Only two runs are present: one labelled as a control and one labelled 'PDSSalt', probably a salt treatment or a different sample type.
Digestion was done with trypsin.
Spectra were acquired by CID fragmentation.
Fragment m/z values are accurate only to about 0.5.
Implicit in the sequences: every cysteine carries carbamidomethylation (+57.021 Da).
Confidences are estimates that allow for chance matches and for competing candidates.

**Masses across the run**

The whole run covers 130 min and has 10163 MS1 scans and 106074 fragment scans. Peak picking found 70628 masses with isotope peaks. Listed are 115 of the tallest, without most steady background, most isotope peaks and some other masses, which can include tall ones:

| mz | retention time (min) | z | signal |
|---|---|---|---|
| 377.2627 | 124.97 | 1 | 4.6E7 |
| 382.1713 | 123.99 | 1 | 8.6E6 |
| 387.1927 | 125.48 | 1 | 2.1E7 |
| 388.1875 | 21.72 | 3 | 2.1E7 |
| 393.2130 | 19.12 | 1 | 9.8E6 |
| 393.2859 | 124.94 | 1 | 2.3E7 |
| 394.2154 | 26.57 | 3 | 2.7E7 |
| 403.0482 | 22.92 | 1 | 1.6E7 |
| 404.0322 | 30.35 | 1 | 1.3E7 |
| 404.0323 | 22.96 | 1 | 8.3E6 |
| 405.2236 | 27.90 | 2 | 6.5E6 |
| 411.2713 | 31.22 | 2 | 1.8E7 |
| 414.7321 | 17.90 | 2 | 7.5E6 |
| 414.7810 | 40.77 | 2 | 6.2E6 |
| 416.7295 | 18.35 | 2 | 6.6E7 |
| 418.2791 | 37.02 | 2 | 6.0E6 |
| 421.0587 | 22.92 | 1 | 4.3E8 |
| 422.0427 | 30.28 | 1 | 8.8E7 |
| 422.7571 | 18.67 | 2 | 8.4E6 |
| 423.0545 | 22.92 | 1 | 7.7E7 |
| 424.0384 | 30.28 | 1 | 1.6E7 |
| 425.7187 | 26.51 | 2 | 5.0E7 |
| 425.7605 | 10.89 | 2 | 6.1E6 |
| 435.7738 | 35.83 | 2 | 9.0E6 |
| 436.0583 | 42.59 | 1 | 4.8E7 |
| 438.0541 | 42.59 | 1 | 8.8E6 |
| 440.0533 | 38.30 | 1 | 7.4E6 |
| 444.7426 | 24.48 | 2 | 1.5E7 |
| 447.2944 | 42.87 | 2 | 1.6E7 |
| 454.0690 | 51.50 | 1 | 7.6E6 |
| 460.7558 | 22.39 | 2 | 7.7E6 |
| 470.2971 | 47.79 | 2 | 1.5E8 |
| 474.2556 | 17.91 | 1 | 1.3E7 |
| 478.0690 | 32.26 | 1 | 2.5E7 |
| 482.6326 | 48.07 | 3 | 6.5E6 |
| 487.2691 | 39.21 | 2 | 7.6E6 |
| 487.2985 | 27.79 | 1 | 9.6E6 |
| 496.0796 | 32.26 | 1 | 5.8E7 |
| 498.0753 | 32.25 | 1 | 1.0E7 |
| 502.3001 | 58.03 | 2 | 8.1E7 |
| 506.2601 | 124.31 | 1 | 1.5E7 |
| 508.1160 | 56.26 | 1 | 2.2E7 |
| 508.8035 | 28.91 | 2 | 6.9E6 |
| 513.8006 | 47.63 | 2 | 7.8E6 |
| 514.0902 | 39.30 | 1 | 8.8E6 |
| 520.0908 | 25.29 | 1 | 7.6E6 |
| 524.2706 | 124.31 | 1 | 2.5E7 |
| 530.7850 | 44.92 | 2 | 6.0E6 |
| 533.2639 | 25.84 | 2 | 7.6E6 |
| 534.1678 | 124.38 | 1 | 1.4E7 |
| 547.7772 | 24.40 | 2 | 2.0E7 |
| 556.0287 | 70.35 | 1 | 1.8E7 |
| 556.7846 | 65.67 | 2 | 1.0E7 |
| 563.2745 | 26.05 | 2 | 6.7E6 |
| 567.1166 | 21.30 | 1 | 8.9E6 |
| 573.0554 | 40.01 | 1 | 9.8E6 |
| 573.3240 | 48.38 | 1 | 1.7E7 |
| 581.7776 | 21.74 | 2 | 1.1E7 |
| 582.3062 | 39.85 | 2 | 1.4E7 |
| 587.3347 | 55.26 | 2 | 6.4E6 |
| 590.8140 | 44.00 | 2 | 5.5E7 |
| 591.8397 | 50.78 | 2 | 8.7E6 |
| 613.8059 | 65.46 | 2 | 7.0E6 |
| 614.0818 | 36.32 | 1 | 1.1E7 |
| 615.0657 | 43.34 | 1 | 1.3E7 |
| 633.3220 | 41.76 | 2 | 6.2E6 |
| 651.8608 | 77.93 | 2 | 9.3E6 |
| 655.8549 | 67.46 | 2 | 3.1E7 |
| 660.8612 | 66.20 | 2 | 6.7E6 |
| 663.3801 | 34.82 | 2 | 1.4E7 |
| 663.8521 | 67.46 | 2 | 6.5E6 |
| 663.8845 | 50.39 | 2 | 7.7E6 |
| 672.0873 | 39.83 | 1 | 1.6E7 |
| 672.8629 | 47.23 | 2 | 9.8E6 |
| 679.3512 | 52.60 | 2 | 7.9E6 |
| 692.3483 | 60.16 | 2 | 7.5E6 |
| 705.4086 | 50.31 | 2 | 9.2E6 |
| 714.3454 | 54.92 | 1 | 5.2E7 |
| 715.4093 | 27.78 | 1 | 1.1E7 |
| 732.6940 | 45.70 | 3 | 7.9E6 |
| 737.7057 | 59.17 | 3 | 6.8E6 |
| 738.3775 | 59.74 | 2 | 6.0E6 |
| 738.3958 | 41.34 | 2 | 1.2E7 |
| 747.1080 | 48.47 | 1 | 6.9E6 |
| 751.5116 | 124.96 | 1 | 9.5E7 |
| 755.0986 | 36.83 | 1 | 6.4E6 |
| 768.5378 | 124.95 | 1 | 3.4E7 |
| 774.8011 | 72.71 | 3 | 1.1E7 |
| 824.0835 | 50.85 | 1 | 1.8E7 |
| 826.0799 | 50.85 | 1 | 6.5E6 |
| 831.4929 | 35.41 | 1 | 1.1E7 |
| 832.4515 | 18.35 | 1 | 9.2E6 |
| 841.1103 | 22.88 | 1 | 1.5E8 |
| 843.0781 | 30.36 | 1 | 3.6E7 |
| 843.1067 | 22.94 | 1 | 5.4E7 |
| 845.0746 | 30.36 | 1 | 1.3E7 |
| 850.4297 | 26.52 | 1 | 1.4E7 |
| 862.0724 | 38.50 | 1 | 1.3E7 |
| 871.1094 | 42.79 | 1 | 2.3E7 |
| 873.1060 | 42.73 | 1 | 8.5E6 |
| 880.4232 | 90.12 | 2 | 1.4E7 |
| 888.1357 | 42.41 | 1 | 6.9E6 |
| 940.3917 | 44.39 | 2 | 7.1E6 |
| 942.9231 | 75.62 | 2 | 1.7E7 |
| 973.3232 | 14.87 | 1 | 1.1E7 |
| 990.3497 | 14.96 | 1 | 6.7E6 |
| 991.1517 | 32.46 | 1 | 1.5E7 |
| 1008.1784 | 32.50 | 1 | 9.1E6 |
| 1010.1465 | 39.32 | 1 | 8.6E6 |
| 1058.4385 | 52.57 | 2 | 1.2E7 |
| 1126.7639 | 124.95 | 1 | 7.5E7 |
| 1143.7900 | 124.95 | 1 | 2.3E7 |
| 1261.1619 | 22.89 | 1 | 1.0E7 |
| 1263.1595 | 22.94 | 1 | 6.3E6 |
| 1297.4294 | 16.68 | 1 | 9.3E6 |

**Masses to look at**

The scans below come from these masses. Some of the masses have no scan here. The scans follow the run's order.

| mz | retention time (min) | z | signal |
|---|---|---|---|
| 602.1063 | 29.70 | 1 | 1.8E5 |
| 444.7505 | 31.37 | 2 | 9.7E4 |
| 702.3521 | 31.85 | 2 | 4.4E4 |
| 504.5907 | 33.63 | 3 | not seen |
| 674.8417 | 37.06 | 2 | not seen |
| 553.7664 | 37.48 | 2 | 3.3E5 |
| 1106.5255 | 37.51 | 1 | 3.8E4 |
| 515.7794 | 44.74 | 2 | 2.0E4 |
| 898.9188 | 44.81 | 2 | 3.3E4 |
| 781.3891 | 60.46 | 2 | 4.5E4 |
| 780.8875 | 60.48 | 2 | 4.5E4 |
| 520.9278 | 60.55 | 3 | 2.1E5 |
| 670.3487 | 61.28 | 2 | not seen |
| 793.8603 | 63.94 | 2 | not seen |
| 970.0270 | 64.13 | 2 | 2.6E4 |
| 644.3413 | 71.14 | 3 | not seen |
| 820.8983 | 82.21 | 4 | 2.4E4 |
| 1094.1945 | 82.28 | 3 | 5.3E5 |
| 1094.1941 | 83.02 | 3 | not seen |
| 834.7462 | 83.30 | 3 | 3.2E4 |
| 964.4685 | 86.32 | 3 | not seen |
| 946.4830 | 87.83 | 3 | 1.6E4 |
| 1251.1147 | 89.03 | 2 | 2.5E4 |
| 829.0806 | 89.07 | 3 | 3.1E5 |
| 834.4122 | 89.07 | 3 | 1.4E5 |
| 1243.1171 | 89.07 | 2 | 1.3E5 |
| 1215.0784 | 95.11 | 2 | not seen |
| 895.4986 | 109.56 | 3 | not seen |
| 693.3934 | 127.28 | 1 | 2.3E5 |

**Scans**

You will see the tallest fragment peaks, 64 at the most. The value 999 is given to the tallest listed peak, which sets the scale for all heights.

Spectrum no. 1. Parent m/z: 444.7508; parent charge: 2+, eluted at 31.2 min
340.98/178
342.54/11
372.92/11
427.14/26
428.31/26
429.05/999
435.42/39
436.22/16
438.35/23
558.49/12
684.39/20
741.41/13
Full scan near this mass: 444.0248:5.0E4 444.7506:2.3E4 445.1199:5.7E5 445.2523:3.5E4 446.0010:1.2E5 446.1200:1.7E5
Assigned peaks: y8 at 684.39 | b4-H2O at 340.98
Call: FGGPAAIAGK
Probability: 60%
Other contenders: none in contention

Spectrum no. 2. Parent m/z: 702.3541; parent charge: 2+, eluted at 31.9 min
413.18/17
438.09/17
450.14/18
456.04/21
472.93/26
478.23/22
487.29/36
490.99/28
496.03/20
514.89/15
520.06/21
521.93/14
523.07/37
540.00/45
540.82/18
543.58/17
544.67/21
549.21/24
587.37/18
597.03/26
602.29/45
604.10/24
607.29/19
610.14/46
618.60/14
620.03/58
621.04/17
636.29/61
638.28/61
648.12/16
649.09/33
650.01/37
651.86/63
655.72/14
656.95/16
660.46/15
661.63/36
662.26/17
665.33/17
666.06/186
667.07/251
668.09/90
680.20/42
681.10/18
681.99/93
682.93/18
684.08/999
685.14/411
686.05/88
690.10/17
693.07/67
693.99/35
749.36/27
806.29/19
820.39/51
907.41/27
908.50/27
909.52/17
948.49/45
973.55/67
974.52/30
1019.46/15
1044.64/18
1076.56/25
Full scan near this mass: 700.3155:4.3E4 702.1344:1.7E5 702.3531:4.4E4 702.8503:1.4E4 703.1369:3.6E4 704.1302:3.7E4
Assigned peaks: y5 at 549.21 | y7 +SL at 749.36 | y8 +A at 820.39 | y9 +Q at 948.49 | y11 +GA at 1076.56 | y13++ +PE at 651.86 | b7-NH3 at 638.28
Call: TPEGAQASLVDSTK
Probability: 90%
Other contenders: none in contention

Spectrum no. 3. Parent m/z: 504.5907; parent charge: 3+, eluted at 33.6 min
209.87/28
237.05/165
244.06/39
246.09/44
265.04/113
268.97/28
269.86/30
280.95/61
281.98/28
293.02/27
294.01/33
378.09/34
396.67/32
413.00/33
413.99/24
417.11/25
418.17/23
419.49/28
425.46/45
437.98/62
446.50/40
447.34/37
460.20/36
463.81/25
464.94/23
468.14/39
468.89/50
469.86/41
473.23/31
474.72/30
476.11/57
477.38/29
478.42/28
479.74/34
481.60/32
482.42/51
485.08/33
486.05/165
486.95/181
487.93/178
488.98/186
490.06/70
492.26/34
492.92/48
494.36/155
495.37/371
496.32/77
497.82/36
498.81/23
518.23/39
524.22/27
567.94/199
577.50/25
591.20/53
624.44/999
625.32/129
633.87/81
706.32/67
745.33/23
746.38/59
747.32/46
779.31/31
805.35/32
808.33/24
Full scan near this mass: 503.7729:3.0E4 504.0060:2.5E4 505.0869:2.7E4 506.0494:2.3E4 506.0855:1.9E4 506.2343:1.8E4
Assigned peaks: y2 +VK at 246.09 | y9++ at 495.37 | y11++ +SG at 567.94 | y12++ +I at 624.44 | b2 +TY at 265.04 | b12++ at 633.87 | y9-H2O++ at 486.95 | a2 at 237.05 | a5 at 494.36
Call: TYISGDGITKDDVK
Probability: 95%
Other contenders: none in contention

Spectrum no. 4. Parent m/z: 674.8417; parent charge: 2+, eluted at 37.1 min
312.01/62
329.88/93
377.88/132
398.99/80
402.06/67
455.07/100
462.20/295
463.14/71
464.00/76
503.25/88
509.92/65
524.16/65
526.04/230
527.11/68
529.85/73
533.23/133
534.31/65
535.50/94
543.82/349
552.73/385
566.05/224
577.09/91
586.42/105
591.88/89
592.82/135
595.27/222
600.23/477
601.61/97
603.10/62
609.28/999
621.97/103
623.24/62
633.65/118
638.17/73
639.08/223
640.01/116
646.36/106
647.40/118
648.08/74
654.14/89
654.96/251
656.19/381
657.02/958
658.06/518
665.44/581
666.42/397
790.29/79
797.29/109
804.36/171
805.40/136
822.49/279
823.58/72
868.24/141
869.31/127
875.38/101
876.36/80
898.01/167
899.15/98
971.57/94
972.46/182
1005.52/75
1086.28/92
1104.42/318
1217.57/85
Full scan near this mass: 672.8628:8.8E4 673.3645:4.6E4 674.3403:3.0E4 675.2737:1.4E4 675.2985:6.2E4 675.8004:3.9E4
Assigned peaks: y4 at 462.20 | y5 +A at 533.23 | y6 +L at 646.36 | y8 +SA at 804.36 | y9 +A at 875.38 | b4-H2O at 455.07 | b5-H2O at 526.04 | b8-H2O at 797.29 | b9-H2O at 868.24 | a6 at 603.10 | parent-H2O++ at 665.44 | y4 M+1 at 463.14
Call: EQSQASALASIDK isolated at M+1
Probability: 99%
Other contenders: none in contention

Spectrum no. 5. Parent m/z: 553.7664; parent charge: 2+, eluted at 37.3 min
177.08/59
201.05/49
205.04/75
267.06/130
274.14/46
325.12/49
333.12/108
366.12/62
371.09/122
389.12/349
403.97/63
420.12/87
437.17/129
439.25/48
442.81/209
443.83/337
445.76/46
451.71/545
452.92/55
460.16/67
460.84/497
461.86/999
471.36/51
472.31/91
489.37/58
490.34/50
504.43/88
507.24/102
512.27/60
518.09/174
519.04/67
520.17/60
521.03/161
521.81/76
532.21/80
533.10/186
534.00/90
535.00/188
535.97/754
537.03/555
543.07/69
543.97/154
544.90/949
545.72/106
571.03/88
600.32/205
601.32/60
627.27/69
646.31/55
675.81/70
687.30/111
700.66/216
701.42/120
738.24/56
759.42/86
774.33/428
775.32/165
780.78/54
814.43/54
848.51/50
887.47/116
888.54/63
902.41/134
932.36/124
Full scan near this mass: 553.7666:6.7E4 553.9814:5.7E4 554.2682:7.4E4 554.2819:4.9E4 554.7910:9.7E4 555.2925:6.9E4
Assigned peaks: y2 +VR at 274.14 | y3 +Y at 437.17 | y4 +Y at 600.32 | y5 +S at 687.30 | y6 +S at 774.33 | y7 +Q at 902.41 | y7++ at 451.71 | b2 +GF at 205.04 | b3 +Q at 333.12 | b4 +S at 420.12 | b5 +S at 507.24 | b8 +YYV at 932.36 | y7-H2O++ at 442.81 | a2 at 177.08 | parent-H2O++ at 544.90 | y4 M+1 at 601.32 | y6 M+1 at 775.32
Call: GFQSSYYVR
Probability: 98%
Other contenders: none in contention

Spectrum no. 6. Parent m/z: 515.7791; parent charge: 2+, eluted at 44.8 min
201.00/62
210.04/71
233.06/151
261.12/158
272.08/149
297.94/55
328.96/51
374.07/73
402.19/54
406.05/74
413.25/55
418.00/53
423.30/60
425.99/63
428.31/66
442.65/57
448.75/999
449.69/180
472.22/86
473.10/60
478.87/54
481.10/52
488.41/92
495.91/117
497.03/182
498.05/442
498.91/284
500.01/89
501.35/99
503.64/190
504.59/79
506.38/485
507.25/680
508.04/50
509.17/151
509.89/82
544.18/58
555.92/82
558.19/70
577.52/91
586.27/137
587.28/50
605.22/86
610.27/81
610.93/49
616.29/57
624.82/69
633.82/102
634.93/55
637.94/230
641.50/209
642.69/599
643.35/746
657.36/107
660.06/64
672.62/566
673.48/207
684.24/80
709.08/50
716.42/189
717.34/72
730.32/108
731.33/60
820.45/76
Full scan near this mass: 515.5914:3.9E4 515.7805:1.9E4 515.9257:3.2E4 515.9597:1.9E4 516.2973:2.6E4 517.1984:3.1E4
Assigned peaks: none
Call: none found

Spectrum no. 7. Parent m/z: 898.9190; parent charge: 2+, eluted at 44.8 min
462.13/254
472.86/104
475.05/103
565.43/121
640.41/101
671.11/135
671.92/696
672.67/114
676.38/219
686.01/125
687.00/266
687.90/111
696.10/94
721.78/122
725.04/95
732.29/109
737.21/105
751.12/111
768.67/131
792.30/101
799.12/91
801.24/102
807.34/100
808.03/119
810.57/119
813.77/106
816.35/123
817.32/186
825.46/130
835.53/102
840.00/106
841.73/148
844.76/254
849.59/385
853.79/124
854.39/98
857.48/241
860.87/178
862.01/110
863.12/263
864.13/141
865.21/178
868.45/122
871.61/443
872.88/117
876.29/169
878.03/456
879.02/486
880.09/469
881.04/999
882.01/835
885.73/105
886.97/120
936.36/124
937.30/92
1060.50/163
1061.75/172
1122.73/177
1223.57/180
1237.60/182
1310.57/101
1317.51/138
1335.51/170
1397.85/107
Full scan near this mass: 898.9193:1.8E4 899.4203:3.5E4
Assigned peaks: y4 at 462.13 | y6 +TI at 676.38 | y8 +ME at 936.36 | y11 +TGE at 1223.57 | y12 +S at 1310.57 | y15++ +QAS at 799.12 | b8 at 732.29 | b13 at 1335.51 | b13-H2O at 1317.51 | y8 M+1 at 937.30
Call: EAQASSTGEMETISISR
Probability: 90%
Other contenders: none in contention

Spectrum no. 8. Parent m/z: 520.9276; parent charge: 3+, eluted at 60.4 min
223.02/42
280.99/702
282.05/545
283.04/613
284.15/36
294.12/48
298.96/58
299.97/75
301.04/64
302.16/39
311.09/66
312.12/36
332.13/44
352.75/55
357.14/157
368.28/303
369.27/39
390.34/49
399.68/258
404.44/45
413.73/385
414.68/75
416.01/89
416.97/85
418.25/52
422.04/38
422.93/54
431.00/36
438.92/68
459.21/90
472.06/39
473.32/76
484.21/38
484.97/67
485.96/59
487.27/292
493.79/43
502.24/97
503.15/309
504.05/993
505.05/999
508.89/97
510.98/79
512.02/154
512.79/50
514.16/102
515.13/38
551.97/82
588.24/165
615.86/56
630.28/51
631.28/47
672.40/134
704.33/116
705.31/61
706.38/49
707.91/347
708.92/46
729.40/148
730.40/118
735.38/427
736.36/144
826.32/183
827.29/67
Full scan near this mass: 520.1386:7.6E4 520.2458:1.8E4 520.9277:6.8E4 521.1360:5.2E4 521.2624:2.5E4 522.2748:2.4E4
Assigned peaks: y4 at 459.21 | y5 +E at 588.24 | y6 +F at 735.38 | y6++ at 368.28 | y8++ +PL at 473.32 | b6++ at 357.14 | b7 +L at 826.32 | b7++ at 413.73 | b8++ +F at 487.27 | b9++ +E at 551.97 | b11++ +QI at 672.40 | b12++ +A at 707.91 | y6 M+1 at 736.36 | b7 M+1 at 827.29
Call: DEHFSPLFEQIAK
Probability: 99%
Other contenders: none in contention

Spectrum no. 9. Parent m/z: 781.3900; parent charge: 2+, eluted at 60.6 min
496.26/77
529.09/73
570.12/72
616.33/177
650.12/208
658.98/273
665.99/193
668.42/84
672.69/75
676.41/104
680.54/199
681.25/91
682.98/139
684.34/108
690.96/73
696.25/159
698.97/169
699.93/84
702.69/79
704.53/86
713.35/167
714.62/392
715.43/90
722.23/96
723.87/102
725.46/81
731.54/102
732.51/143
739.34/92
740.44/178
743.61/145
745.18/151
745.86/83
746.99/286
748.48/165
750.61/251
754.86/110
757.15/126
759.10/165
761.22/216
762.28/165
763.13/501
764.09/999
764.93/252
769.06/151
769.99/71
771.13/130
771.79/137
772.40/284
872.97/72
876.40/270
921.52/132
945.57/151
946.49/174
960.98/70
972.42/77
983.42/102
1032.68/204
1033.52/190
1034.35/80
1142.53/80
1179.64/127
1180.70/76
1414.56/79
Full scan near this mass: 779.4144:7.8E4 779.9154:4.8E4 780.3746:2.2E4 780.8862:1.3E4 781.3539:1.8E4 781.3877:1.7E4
Assigned peaks: y8 at 945.57 | y9 +S at 1032.68 | y10 +F at 1179.64 | y11++ +H at 658.98 | b4 at 529.09 | b5 +S at 616.33 | b6 +P at 713.35 | b12 at 1414.56 | y12-H2O++ at 714.62 | y10 M+1 at 1180.70
Call: DEHFSPLFEQIAK isolated at M+1
Probability: 99%
Other contenders: none in contention

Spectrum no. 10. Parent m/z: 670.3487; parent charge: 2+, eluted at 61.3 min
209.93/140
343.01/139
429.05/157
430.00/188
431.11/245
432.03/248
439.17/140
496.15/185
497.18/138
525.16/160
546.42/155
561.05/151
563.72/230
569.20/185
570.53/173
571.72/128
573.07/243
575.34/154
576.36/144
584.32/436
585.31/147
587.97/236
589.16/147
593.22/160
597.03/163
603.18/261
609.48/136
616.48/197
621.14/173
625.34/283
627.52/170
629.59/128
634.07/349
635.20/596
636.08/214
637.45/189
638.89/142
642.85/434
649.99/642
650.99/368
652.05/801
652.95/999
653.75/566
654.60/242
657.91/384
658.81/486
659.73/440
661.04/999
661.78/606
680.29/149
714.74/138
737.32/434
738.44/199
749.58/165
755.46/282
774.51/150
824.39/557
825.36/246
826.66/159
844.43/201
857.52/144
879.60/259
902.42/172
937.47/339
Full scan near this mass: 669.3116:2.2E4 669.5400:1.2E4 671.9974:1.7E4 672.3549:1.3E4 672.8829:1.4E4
Assigned peaks: y3 +YEK at 439.17 | y4 +G at 496.15 | y5 +L at 609.48 | y6 +A at 680.29 | y7 +G at 737.32 | y8 +S at 824.39 | y9 +L at 937.47 | y12++ +MSL at 635.20 | b6 at 603.18 | b9 +GAL at 844.43 | parent-H2O++ at 661.04 | y7 M+1 at 738.44 | y8 M+1 at 825.36
Call: AMSLLSGALGYEK
Probability: 99%
Other contenders: none in contention

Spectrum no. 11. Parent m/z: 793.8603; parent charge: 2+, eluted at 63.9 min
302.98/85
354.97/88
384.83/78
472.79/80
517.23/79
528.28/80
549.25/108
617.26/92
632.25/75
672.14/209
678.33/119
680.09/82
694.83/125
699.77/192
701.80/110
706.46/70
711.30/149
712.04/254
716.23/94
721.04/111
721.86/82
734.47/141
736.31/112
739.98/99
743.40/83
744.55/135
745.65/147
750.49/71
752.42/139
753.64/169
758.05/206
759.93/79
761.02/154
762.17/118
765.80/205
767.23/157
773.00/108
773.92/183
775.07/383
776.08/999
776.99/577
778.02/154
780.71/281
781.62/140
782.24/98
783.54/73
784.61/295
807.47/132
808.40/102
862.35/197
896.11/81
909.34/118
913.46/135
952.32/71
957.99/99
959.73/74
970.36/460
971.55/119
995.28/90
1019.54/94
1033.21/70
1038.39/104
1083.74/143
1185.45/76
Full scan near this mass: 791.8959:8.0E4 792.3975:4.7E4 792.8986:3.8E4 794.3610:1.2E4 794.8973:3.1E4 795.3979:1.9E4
Assigned peaks: y4 at 549.25 | y5 +E at 678.33 | y6 +E at 807.47 | y7 +Y at 970.36 | y8 +L at 1083.74 | y10++ +QM at 672.14 | b5 at 617.26 | b7 +YE at 909.34 | b8 +E at 1038.39 | b9 +F at 1185.45 | y7 M+1 at 971.55
Call: EDQMLYEEFVQR
Probability: 99%
Other contenders: none in contention

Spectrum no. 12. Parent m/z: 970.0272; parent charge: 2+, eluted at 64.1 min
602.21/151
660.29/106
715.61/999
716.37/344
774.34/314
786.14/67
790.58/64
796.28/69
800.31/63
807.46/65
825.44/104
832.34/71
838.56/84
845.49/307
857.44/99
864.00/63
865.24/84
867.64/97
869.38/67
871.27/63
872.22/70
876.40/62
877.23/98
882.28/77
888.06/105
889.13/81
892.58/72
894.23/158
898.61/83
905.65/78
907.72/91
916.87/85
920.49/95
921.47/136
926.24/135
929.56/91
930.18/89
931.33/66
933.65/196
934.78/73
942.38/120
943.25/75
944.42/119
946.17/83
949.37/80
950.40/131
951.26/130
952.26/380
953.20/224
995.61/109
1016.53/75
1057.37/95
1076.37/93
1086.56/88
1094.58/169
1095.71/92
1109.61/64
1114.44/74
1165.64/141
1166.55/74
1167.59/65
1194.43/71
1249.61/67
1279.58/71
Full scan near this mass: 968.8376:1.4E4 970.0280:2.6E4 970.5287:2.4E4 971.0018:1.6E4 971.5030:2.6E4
Assigned peaks: y6 at 660.29 | y7 +N at 774.34 | y8 +A at 845.49 | y9 +V at 944.42 | b9 at 825.44 | b10 +G at 882.28 | b11 +L at 995.61 | b12 +V at 1094.58 | b13 +A at 1165.64 | b14 +N at 1279.58 | b9-H2O at 807.46 | b12 M+1 at 1095.71 | b13 M+1 at 1166.55
Call: AAQAAALDLGLVANPTESVK
Probability: 90%
Other contenders: none in contention

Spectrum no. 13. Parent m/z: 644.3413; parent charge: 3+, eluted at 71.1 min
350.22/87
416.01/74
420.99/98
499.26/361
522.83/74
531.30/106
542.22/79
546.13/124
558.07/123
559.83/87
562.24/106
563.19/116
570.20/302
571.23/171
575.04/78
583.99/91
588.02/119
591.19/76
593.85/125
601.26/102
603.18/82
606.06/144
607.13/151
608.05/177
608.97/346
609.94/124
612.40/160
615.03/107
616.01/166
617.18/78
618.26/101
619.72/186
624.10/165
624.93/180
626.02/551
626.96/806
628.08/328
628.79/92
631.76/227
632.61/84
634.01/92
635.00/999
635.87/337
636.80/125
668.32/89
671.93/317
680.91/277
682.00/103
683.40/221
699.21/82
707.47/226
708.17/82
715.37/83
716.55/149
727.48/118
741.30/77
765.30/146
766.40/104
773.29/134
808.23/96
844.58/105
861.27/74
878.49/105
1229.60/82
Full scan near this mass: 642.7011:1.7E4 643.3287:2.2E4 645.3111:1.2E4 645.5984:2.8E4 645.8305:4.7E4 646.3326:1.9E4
Assigned peaks: y4 at 499.26 | y5 +A at 570.20 | y6 +L at 683.40 | y7++ +F at 416.01 | y14++ at 844.58 | y15+++ +L at 601.26 | b11++ at 680.91 | b12++ +A at 716.55 | b13++ +P at 765.30 | b15++ +NL at 878.49 | b6-H2O at 715.37 | b10-H2O at 1229.60 | b11-H2O++ at 671.93 | b12-H2O++ at 707.47
Call: ELYEVVTHEFLAPNLR isolated at M+1
Probability: 99%
Other contenders: none in contention

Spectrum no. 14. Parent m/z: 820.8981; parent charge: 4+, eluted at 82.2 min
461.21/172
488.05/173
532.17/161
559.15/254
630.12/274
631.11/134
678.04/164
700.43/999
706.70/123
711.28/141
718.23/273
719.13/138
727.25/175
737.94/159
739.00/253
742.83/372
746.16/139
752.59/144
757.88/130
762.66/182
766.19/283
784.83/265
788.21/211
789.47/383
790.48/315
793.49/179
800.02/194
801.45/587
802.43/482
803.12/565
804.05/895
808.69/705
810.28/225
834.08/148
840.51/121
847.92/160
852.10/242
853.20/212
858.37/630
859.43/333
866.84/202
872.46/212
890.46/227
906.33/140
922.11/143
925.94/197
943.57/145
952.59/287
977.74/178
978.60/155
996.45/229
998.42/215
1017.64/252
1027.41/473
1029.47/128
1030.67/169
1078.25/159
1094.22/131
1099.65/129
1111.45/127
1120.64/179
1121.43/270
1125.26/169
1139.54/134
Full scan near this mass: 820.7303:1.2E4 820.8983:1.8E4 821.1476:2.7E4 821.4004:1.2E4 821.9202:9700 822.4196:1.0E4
Assigned peaks: y5 at 461.21 | y6 +A at 532.17 | y8 +DA at 718.23 | y9 +A at 789.47 | y10 +T at 890.46 | y12 +ET at 1120.64 | y17++ at 801.45 | y18++ +T at 852.10 | b5 at 488.05 | b6 +A at 559.15 | b7 +A at 630.12 | b9 +DI at 858.37 | b17++ at 840.51 | b8-H2O at 727.25 | b7 M+1 at 631.11 | y8 M+1 at 719.13 | b9 M+1 at 859.43
Call: (+42.01)-STDAAAADIPVPQVEATADPVVETTADAAAGDAK
Probability: 90%
Other contenders: none in contention

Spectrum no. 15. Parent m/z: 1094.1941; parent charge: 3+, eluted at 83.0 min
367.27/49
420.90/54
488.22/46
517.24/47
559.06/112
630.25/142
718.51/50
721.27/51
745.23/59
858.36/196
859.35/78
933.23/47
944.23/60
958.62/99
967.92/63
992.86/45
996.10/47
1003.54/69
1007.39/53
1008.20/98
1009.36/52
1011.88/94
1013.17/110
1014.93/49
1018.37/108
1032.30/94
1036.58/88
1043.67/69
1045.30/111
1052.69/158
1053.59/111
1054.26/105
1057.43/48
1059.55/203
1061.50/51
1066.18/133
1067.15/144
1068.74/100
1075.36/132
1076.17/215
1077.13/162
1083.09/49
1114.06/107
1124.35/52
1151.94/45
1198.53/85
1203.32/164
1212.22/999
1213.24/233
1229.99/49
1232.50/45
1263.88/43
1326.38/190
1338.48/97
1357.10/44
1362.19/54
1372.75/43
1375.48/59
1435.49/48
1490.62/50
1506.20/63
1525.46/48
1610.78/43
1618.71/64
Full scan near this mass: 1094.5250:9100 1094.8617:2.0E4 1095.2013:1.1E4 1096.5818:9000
The same neutral mass as scan 14, in a different charge state. Recurring here: scan 14's b5, b6, b7 and b9.
Assigned peaks: y23++ at 1114.06 | y25++ +PV at 1212.22 | y27++ +DI at 1326.38 | b5 at 488.22 | b6 +A at 559.06 | b7 +A at 630.25 | b8 +D at 745.23 | b9 +I at 858.36 | b11 +PV at 1054.26 | b15-NH3 at 1490.62 | b9 M+1 at 859.35
Call: (+42.01)-STDAAAADIPVPQVEATADPVVETTADAAAGDAK
Probability: 90%
Other contenders: none in contention

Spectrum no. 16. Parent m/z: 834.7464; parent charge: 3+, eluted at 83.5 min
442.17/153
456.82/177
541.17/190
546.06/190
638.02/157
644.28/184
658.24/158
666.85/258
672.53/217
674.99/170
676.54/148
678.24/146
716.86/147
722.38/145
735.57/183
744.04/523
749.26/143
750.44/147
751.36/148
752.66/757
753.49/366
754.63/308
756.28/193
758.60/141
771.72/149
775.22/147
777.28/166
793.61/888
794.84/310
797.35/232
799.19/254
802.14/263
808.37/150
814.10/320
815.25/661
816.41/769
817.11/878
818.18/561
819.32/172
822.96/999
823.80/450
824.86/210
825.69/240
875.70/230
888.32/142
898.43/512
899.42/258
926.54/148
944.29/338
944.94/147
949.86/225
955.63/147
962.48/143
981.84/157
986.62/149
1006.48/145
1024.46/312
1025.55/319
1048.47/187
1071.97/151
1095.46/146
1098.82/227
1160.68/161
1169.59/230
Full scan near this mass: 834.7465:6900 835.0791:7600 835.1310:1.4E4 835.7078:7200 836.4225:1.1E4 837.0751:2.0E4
Assigned peaks: y6 at 751.36 | y7 +F at 898.43 | b5 at 442.17 | b15++ at 752.66 | b15-H2O++ at 744.04 | b16-H2O++ at 793.61 | y11++ or b13++ at 666.85 | y10 or b12 at 1169.59 | y7 M+1 at 899.42
Call: LGVGDNITNGDLYATVFENTLM(+15.99)K isolated at M+1
Probability: 60%
Other contenders: none in contention

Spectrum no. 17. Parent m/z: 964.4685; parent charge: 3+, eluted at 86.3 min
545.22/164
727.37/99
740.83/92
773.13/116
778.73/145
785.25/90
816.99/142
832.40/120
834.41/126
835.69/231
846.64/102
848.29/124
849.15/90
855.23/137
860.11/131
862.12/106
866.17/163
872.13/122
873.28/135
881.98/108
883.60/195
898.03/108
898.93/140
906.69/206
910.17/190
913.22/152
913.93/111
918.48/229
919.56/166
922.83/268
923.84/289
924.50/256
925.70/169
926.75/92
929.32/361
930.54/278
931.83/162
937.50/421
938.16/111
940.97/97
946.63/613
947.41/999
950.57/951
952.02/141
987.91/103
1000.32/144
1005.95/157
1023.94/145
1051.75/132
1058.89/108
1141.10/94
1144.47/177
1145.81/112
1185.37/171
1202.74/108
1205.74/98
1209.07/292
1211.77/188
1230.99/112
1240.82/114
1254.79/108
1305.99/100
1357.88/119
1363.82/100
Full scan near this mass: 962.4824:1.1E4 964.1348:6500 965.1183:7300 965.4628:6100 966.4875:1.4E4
Assigned peaks: none
Call: unknown

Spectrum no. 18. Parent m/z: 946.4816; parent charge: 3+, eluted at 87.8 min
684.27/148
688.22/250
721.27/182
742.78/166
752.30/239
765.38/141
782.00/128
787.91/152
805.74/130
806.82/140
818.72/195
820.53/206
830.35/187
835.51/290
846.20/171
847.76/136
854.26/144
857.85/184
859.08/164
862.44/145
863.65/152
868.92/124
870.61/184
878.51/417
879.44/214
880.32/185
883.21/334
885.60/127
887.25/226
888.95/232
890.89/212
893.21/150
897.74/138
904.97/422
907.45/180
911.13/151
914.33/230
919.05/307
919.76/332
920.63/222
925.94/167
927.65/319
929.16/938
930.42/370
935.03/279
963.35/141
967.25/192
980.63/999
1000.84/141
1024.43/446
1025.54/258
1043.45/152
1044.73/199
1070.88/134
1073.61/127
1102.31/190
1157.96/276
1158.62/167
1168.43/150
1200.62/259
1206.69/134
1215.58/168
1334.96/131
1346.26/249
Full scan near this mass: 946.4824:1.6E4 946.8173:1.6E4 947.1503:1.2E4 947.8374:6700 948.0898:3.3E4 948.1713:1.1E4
Assigned peaks: y6 at 721.27 | y7 +V at 820.53 | y9 +GF at 1024.43 | y16++ at 883.21 | y18++ +PP at 980.63 | y19++ +Q at 1044.73 | b7 at 878.51 | b16++ at 907.45 | b24++ at 1346.26 | b7 M+1 at 879.44 | y9 M+1 at 1025.54
Call: IFYVLNQPPEVWNGGVGFVSQDMIK
Probability: 90%
Other contenders: none in contention

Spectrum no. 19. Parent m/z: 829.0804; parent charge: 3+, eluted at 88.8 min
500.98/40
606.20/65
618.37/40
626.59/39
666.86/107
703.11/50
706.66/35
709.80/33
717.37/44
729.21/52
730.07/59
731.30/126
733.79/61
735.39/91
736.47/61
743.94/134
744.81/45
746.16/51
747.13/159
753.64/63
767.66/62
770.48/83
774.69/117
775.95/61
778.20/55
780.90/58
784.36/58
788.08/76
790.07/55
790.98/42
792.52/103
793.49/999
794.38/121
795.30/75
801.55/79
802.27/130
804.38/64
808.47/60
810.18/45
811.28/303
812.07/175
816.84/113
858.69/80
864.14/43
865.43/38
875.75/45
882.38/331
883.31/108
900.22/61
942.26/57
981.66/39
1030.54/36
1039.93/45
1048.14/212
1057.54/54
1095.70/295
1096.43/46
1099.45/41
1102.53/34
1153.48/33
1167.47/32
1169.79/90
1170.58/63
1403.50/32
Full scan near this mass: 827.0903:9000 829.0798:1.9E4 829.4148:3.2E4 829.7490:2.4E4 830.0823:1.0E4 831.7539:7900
Assigned peaks: y5 at 606.20 | y6 +E at 735.39 | y7 +F at 882.38 | y8 +V at 981.66 | y10 +AT at 1153.48 | y14++ at 801.55 | y15++ +N at 858.69 | b8 at 770.48 | b13++ at 666.86 | b16++ +ATV at 802.27 | b20++ at 1048.14 | y6-H2O at 717.37 | y7-NH3 at 865.43 | y14-H2O++ at 792.52 | b15-H2O++ at 743.94 | b16-H2O++ at 793.49 | b21-H2O++ at 1095.70 | b12 or b22++ at 1169.79 | y7 M+1 at 883.31
Call: LGVGDNITNGDLYATVFENTLMK
Probability: 90%
Other contenders: none in contention

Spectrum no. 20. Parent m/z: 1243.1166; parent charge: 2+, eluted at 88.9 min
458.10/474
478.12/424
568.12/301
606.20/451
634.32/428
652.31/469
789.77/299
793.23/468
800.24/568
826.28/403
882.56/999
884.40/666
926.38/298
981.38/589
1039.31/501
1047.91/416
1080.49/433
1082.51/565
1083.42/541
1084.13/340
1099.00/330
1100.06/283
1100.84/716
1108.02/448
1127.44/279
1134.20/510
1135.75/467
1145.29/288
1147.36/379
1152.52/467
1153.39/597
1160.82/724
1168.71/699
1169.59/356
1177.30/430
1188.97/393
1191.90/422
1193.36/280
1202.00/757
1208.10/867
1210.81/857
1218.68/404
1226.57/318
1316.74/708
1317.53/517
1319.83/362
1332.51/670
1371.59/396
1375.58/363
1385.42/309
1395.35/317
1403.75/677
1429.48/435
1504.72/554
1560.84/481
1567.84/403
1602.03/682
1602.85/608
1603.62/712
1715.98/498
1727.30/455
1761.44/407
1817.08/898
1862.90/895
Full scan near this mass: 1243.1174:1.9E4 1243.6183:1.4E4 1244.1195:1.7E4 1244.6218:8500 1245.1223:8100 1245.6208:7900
The same neutral mass as scan 19, in a different charge state and at about the same time. Shared peaks include scan 19's y5, y7, y8 and y10.
Assigned peaks: y5 at 606.20 | y7 +FE at 882.56 | y8 +V at 981.38 | y9 +T at 1082.51 | y10 +A at 1153.39 | y11 +Y at 1316.74 | y12 +L at 1429.48 | y14 +GD at 1602.03 | y15 +N at 1715.98 | y16 +T at 1817.08 | b9 at 884.40 | b13 at 1332.51 | b14 +A at 1403.75 | b15 +T at 1504.72 | b16 +V at 1603.62 | b7-NH3 at 652.31 | y14 M+1 at 1602.85
Call: LGVGDNITNGDLYATVFENTLMK
Probability: 99%
Other contenders: none in contention

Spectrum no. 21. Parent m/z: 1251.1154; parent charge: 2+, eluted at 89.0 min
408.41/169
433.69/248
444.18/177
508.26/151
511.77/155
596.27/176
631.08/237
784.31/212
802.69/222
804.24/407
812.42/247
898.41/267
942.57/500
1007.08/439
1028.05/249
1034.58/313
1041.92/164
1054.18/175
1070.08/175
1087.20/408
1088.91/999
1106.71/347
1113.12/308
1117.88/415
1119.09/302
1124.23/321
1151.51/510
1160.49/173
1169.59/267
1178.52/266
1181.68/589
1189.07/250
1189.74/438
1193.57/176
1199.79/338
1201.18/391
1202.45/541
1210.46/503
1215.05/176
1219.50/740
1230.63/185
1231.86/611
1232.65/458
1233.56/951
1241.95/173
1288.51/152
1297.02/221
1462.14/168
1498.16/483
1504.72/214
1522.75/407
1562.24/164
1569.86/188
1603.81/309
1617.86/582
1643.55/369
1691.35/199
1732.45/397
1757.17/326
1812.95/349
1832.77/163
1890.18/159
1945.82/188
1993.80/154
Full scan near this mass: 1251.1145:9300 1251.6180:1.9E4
Relative to scan 20, the neutral mass is about 16.00 Da heavier. The peaks in common include scan 20's b15 and b16. Moved by the same mass: scan 20's y7 to 898.41, y14 to 1617.86, y16 to 1832.77.
Assigned peaks: y4 at 508.26 | y7 +FEN at 898.41 | y14 at 1617.86 | y16 +TN at 1832.77 | y17 +I at 1945.82 | b15 at 1504.72 | b16 +V at 1603.81 | b19 +FEN at 1993.80 | b12-H2O or y10-H2O at 1151.51 | y10 or b12 at 1169.59 | parent-H2O++ at 1241.95
Call: LGVGDNITNGDLYATVFENTLM(+15.99)K
Probability: 90%
Other contenders: none in contention

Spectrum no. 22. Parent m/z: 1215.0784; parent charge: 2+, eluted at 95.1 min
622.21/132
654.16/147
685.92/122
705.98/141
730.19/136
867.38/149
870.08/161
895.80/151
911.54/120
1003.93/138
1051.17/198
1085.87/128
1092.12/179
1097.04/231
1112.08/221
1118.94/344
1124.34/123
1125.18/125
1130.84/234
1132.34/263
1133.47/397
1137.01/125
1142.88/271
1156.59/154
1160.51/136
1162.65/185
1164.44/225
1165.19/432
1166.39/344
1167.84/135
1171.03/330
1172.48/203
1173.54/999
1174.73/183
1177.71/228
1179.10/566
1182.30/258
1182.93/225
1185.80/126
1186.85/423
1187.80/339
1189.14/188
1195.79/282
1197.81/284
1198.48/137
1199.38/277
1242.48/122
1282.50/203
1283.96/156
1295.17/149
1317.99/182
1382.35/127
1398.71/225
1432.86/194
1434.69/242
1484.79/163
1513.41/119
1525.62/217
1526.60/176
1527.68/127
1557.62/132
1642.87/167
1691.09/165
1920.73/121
Assigned peaks: y14 at 1525.62 | b11 at 1132.34 | y14 M+1 at 1526.60
Call: NALDFNDLGATVM(+15.99)DNVTEFLGR isolated at M+1
Probability: 25%
Other contenders: NALDFNDLGATVM(+15.99)DN(+0.98)VTEFLGR (confidence 10%)

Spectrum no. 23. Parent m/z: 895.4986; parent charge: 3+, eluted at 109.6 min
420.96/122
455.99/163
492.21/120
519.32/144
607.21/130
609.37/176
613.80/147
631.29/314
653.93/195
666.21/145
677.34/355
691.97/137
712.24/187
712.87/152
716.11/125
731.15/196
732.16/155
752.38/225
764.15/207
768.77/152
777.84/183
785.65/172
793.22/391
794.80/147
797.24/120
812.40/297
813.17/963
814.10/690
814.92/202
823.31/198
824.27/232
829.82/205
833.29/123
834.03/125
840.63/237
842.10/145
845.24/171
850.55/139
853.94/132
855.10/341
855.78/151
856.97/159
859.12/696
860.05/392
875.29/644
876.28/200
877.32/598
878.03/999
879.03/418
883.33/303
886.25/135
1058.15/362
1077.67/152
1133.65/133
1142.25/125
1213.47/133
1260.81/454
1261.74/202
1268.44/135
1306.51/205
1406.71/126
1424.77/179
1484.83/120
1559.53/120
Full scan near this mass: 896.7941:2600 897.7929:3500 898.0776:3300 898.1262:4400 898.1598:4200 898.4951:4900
Assigned peaks: none
Call: no reliable match

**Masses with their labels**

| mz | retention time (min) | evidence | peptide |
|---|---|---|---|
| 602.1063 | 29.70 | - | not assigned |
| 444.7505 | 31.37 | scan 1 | FGGPAAIAGK (uncertain) |
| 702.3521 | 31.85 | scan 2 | TPEGAQASLVDSTK |
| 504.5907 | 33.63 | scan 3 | TYISGDGITKDDVK |
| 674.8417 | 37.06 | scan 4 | EQSQASALASIDK isolated at M+1 |
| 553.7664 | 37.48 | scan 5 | GFQSSYYVR |
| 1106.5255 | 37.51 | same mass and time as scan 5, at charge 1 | GFQSSYYVR |
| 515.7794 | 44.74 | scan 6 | not assigned |
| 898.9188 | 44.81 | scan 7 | EAQASSTGEMETISISR |
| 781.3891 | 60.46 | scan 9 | DEHFSPLFEQIAK isolated at M+1 |
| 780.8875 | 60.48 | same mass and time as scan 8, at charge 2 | DEHFSPLFEQIAK |
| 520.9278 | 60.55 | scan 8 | DEHFSPLFEQIAK |
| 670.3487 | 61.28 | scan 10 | AMSLLSGALGYEK |
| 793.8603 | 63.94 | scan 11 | EDQMLYEEFVQR |
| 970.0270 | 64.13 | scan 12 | AAQAAALDLGLVANPTESVK |
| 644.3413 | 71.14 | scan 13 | ELYEVVTHEFLAPNLR isolated at M+1 |
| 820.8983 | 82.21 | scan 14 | (+42.01)-STDAAAADIPVPQVEATADPVVETTADAAAGDAK |
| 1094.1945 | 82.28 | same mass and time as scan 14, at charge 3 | (+42.01)-STDAAAADIPVPQVEATADPVVETTADAAAGDAK |
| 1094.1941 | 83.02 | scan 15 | (+42.01)-STDAAAADIPVPQVEATADPVVETTADAAAGDAK |
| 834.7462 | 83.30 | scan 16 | LGVGDNITNGDLYATVFENTLM(+15.99)K isolated at M+1 (uncertain) |
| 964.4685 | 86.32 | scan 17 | not assigned |
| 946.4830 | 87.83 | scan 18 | IFYVLNQPPEVWNGGVGFVSQDMIK |
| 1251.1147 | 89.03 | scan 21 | LGVGDNITNGDLYATVFENTLM(+15.99)K |
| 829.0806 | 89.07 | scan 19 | LGVGDNITNGDLYATVFENTLMK |
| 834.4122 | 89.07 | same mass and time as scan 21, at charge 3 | LGVGDNITNGDLYATVFENTLM(+15.99)K |
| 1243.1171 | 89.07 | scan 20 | LGVGDNITNGDLYATVFENTLMK |
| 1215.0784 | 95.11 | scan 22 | NALDFNDLGATVM(+15.99)DNVTEFLGR isolated at M+1 (only a guess) |
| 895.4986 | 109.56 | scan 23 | not assigned |
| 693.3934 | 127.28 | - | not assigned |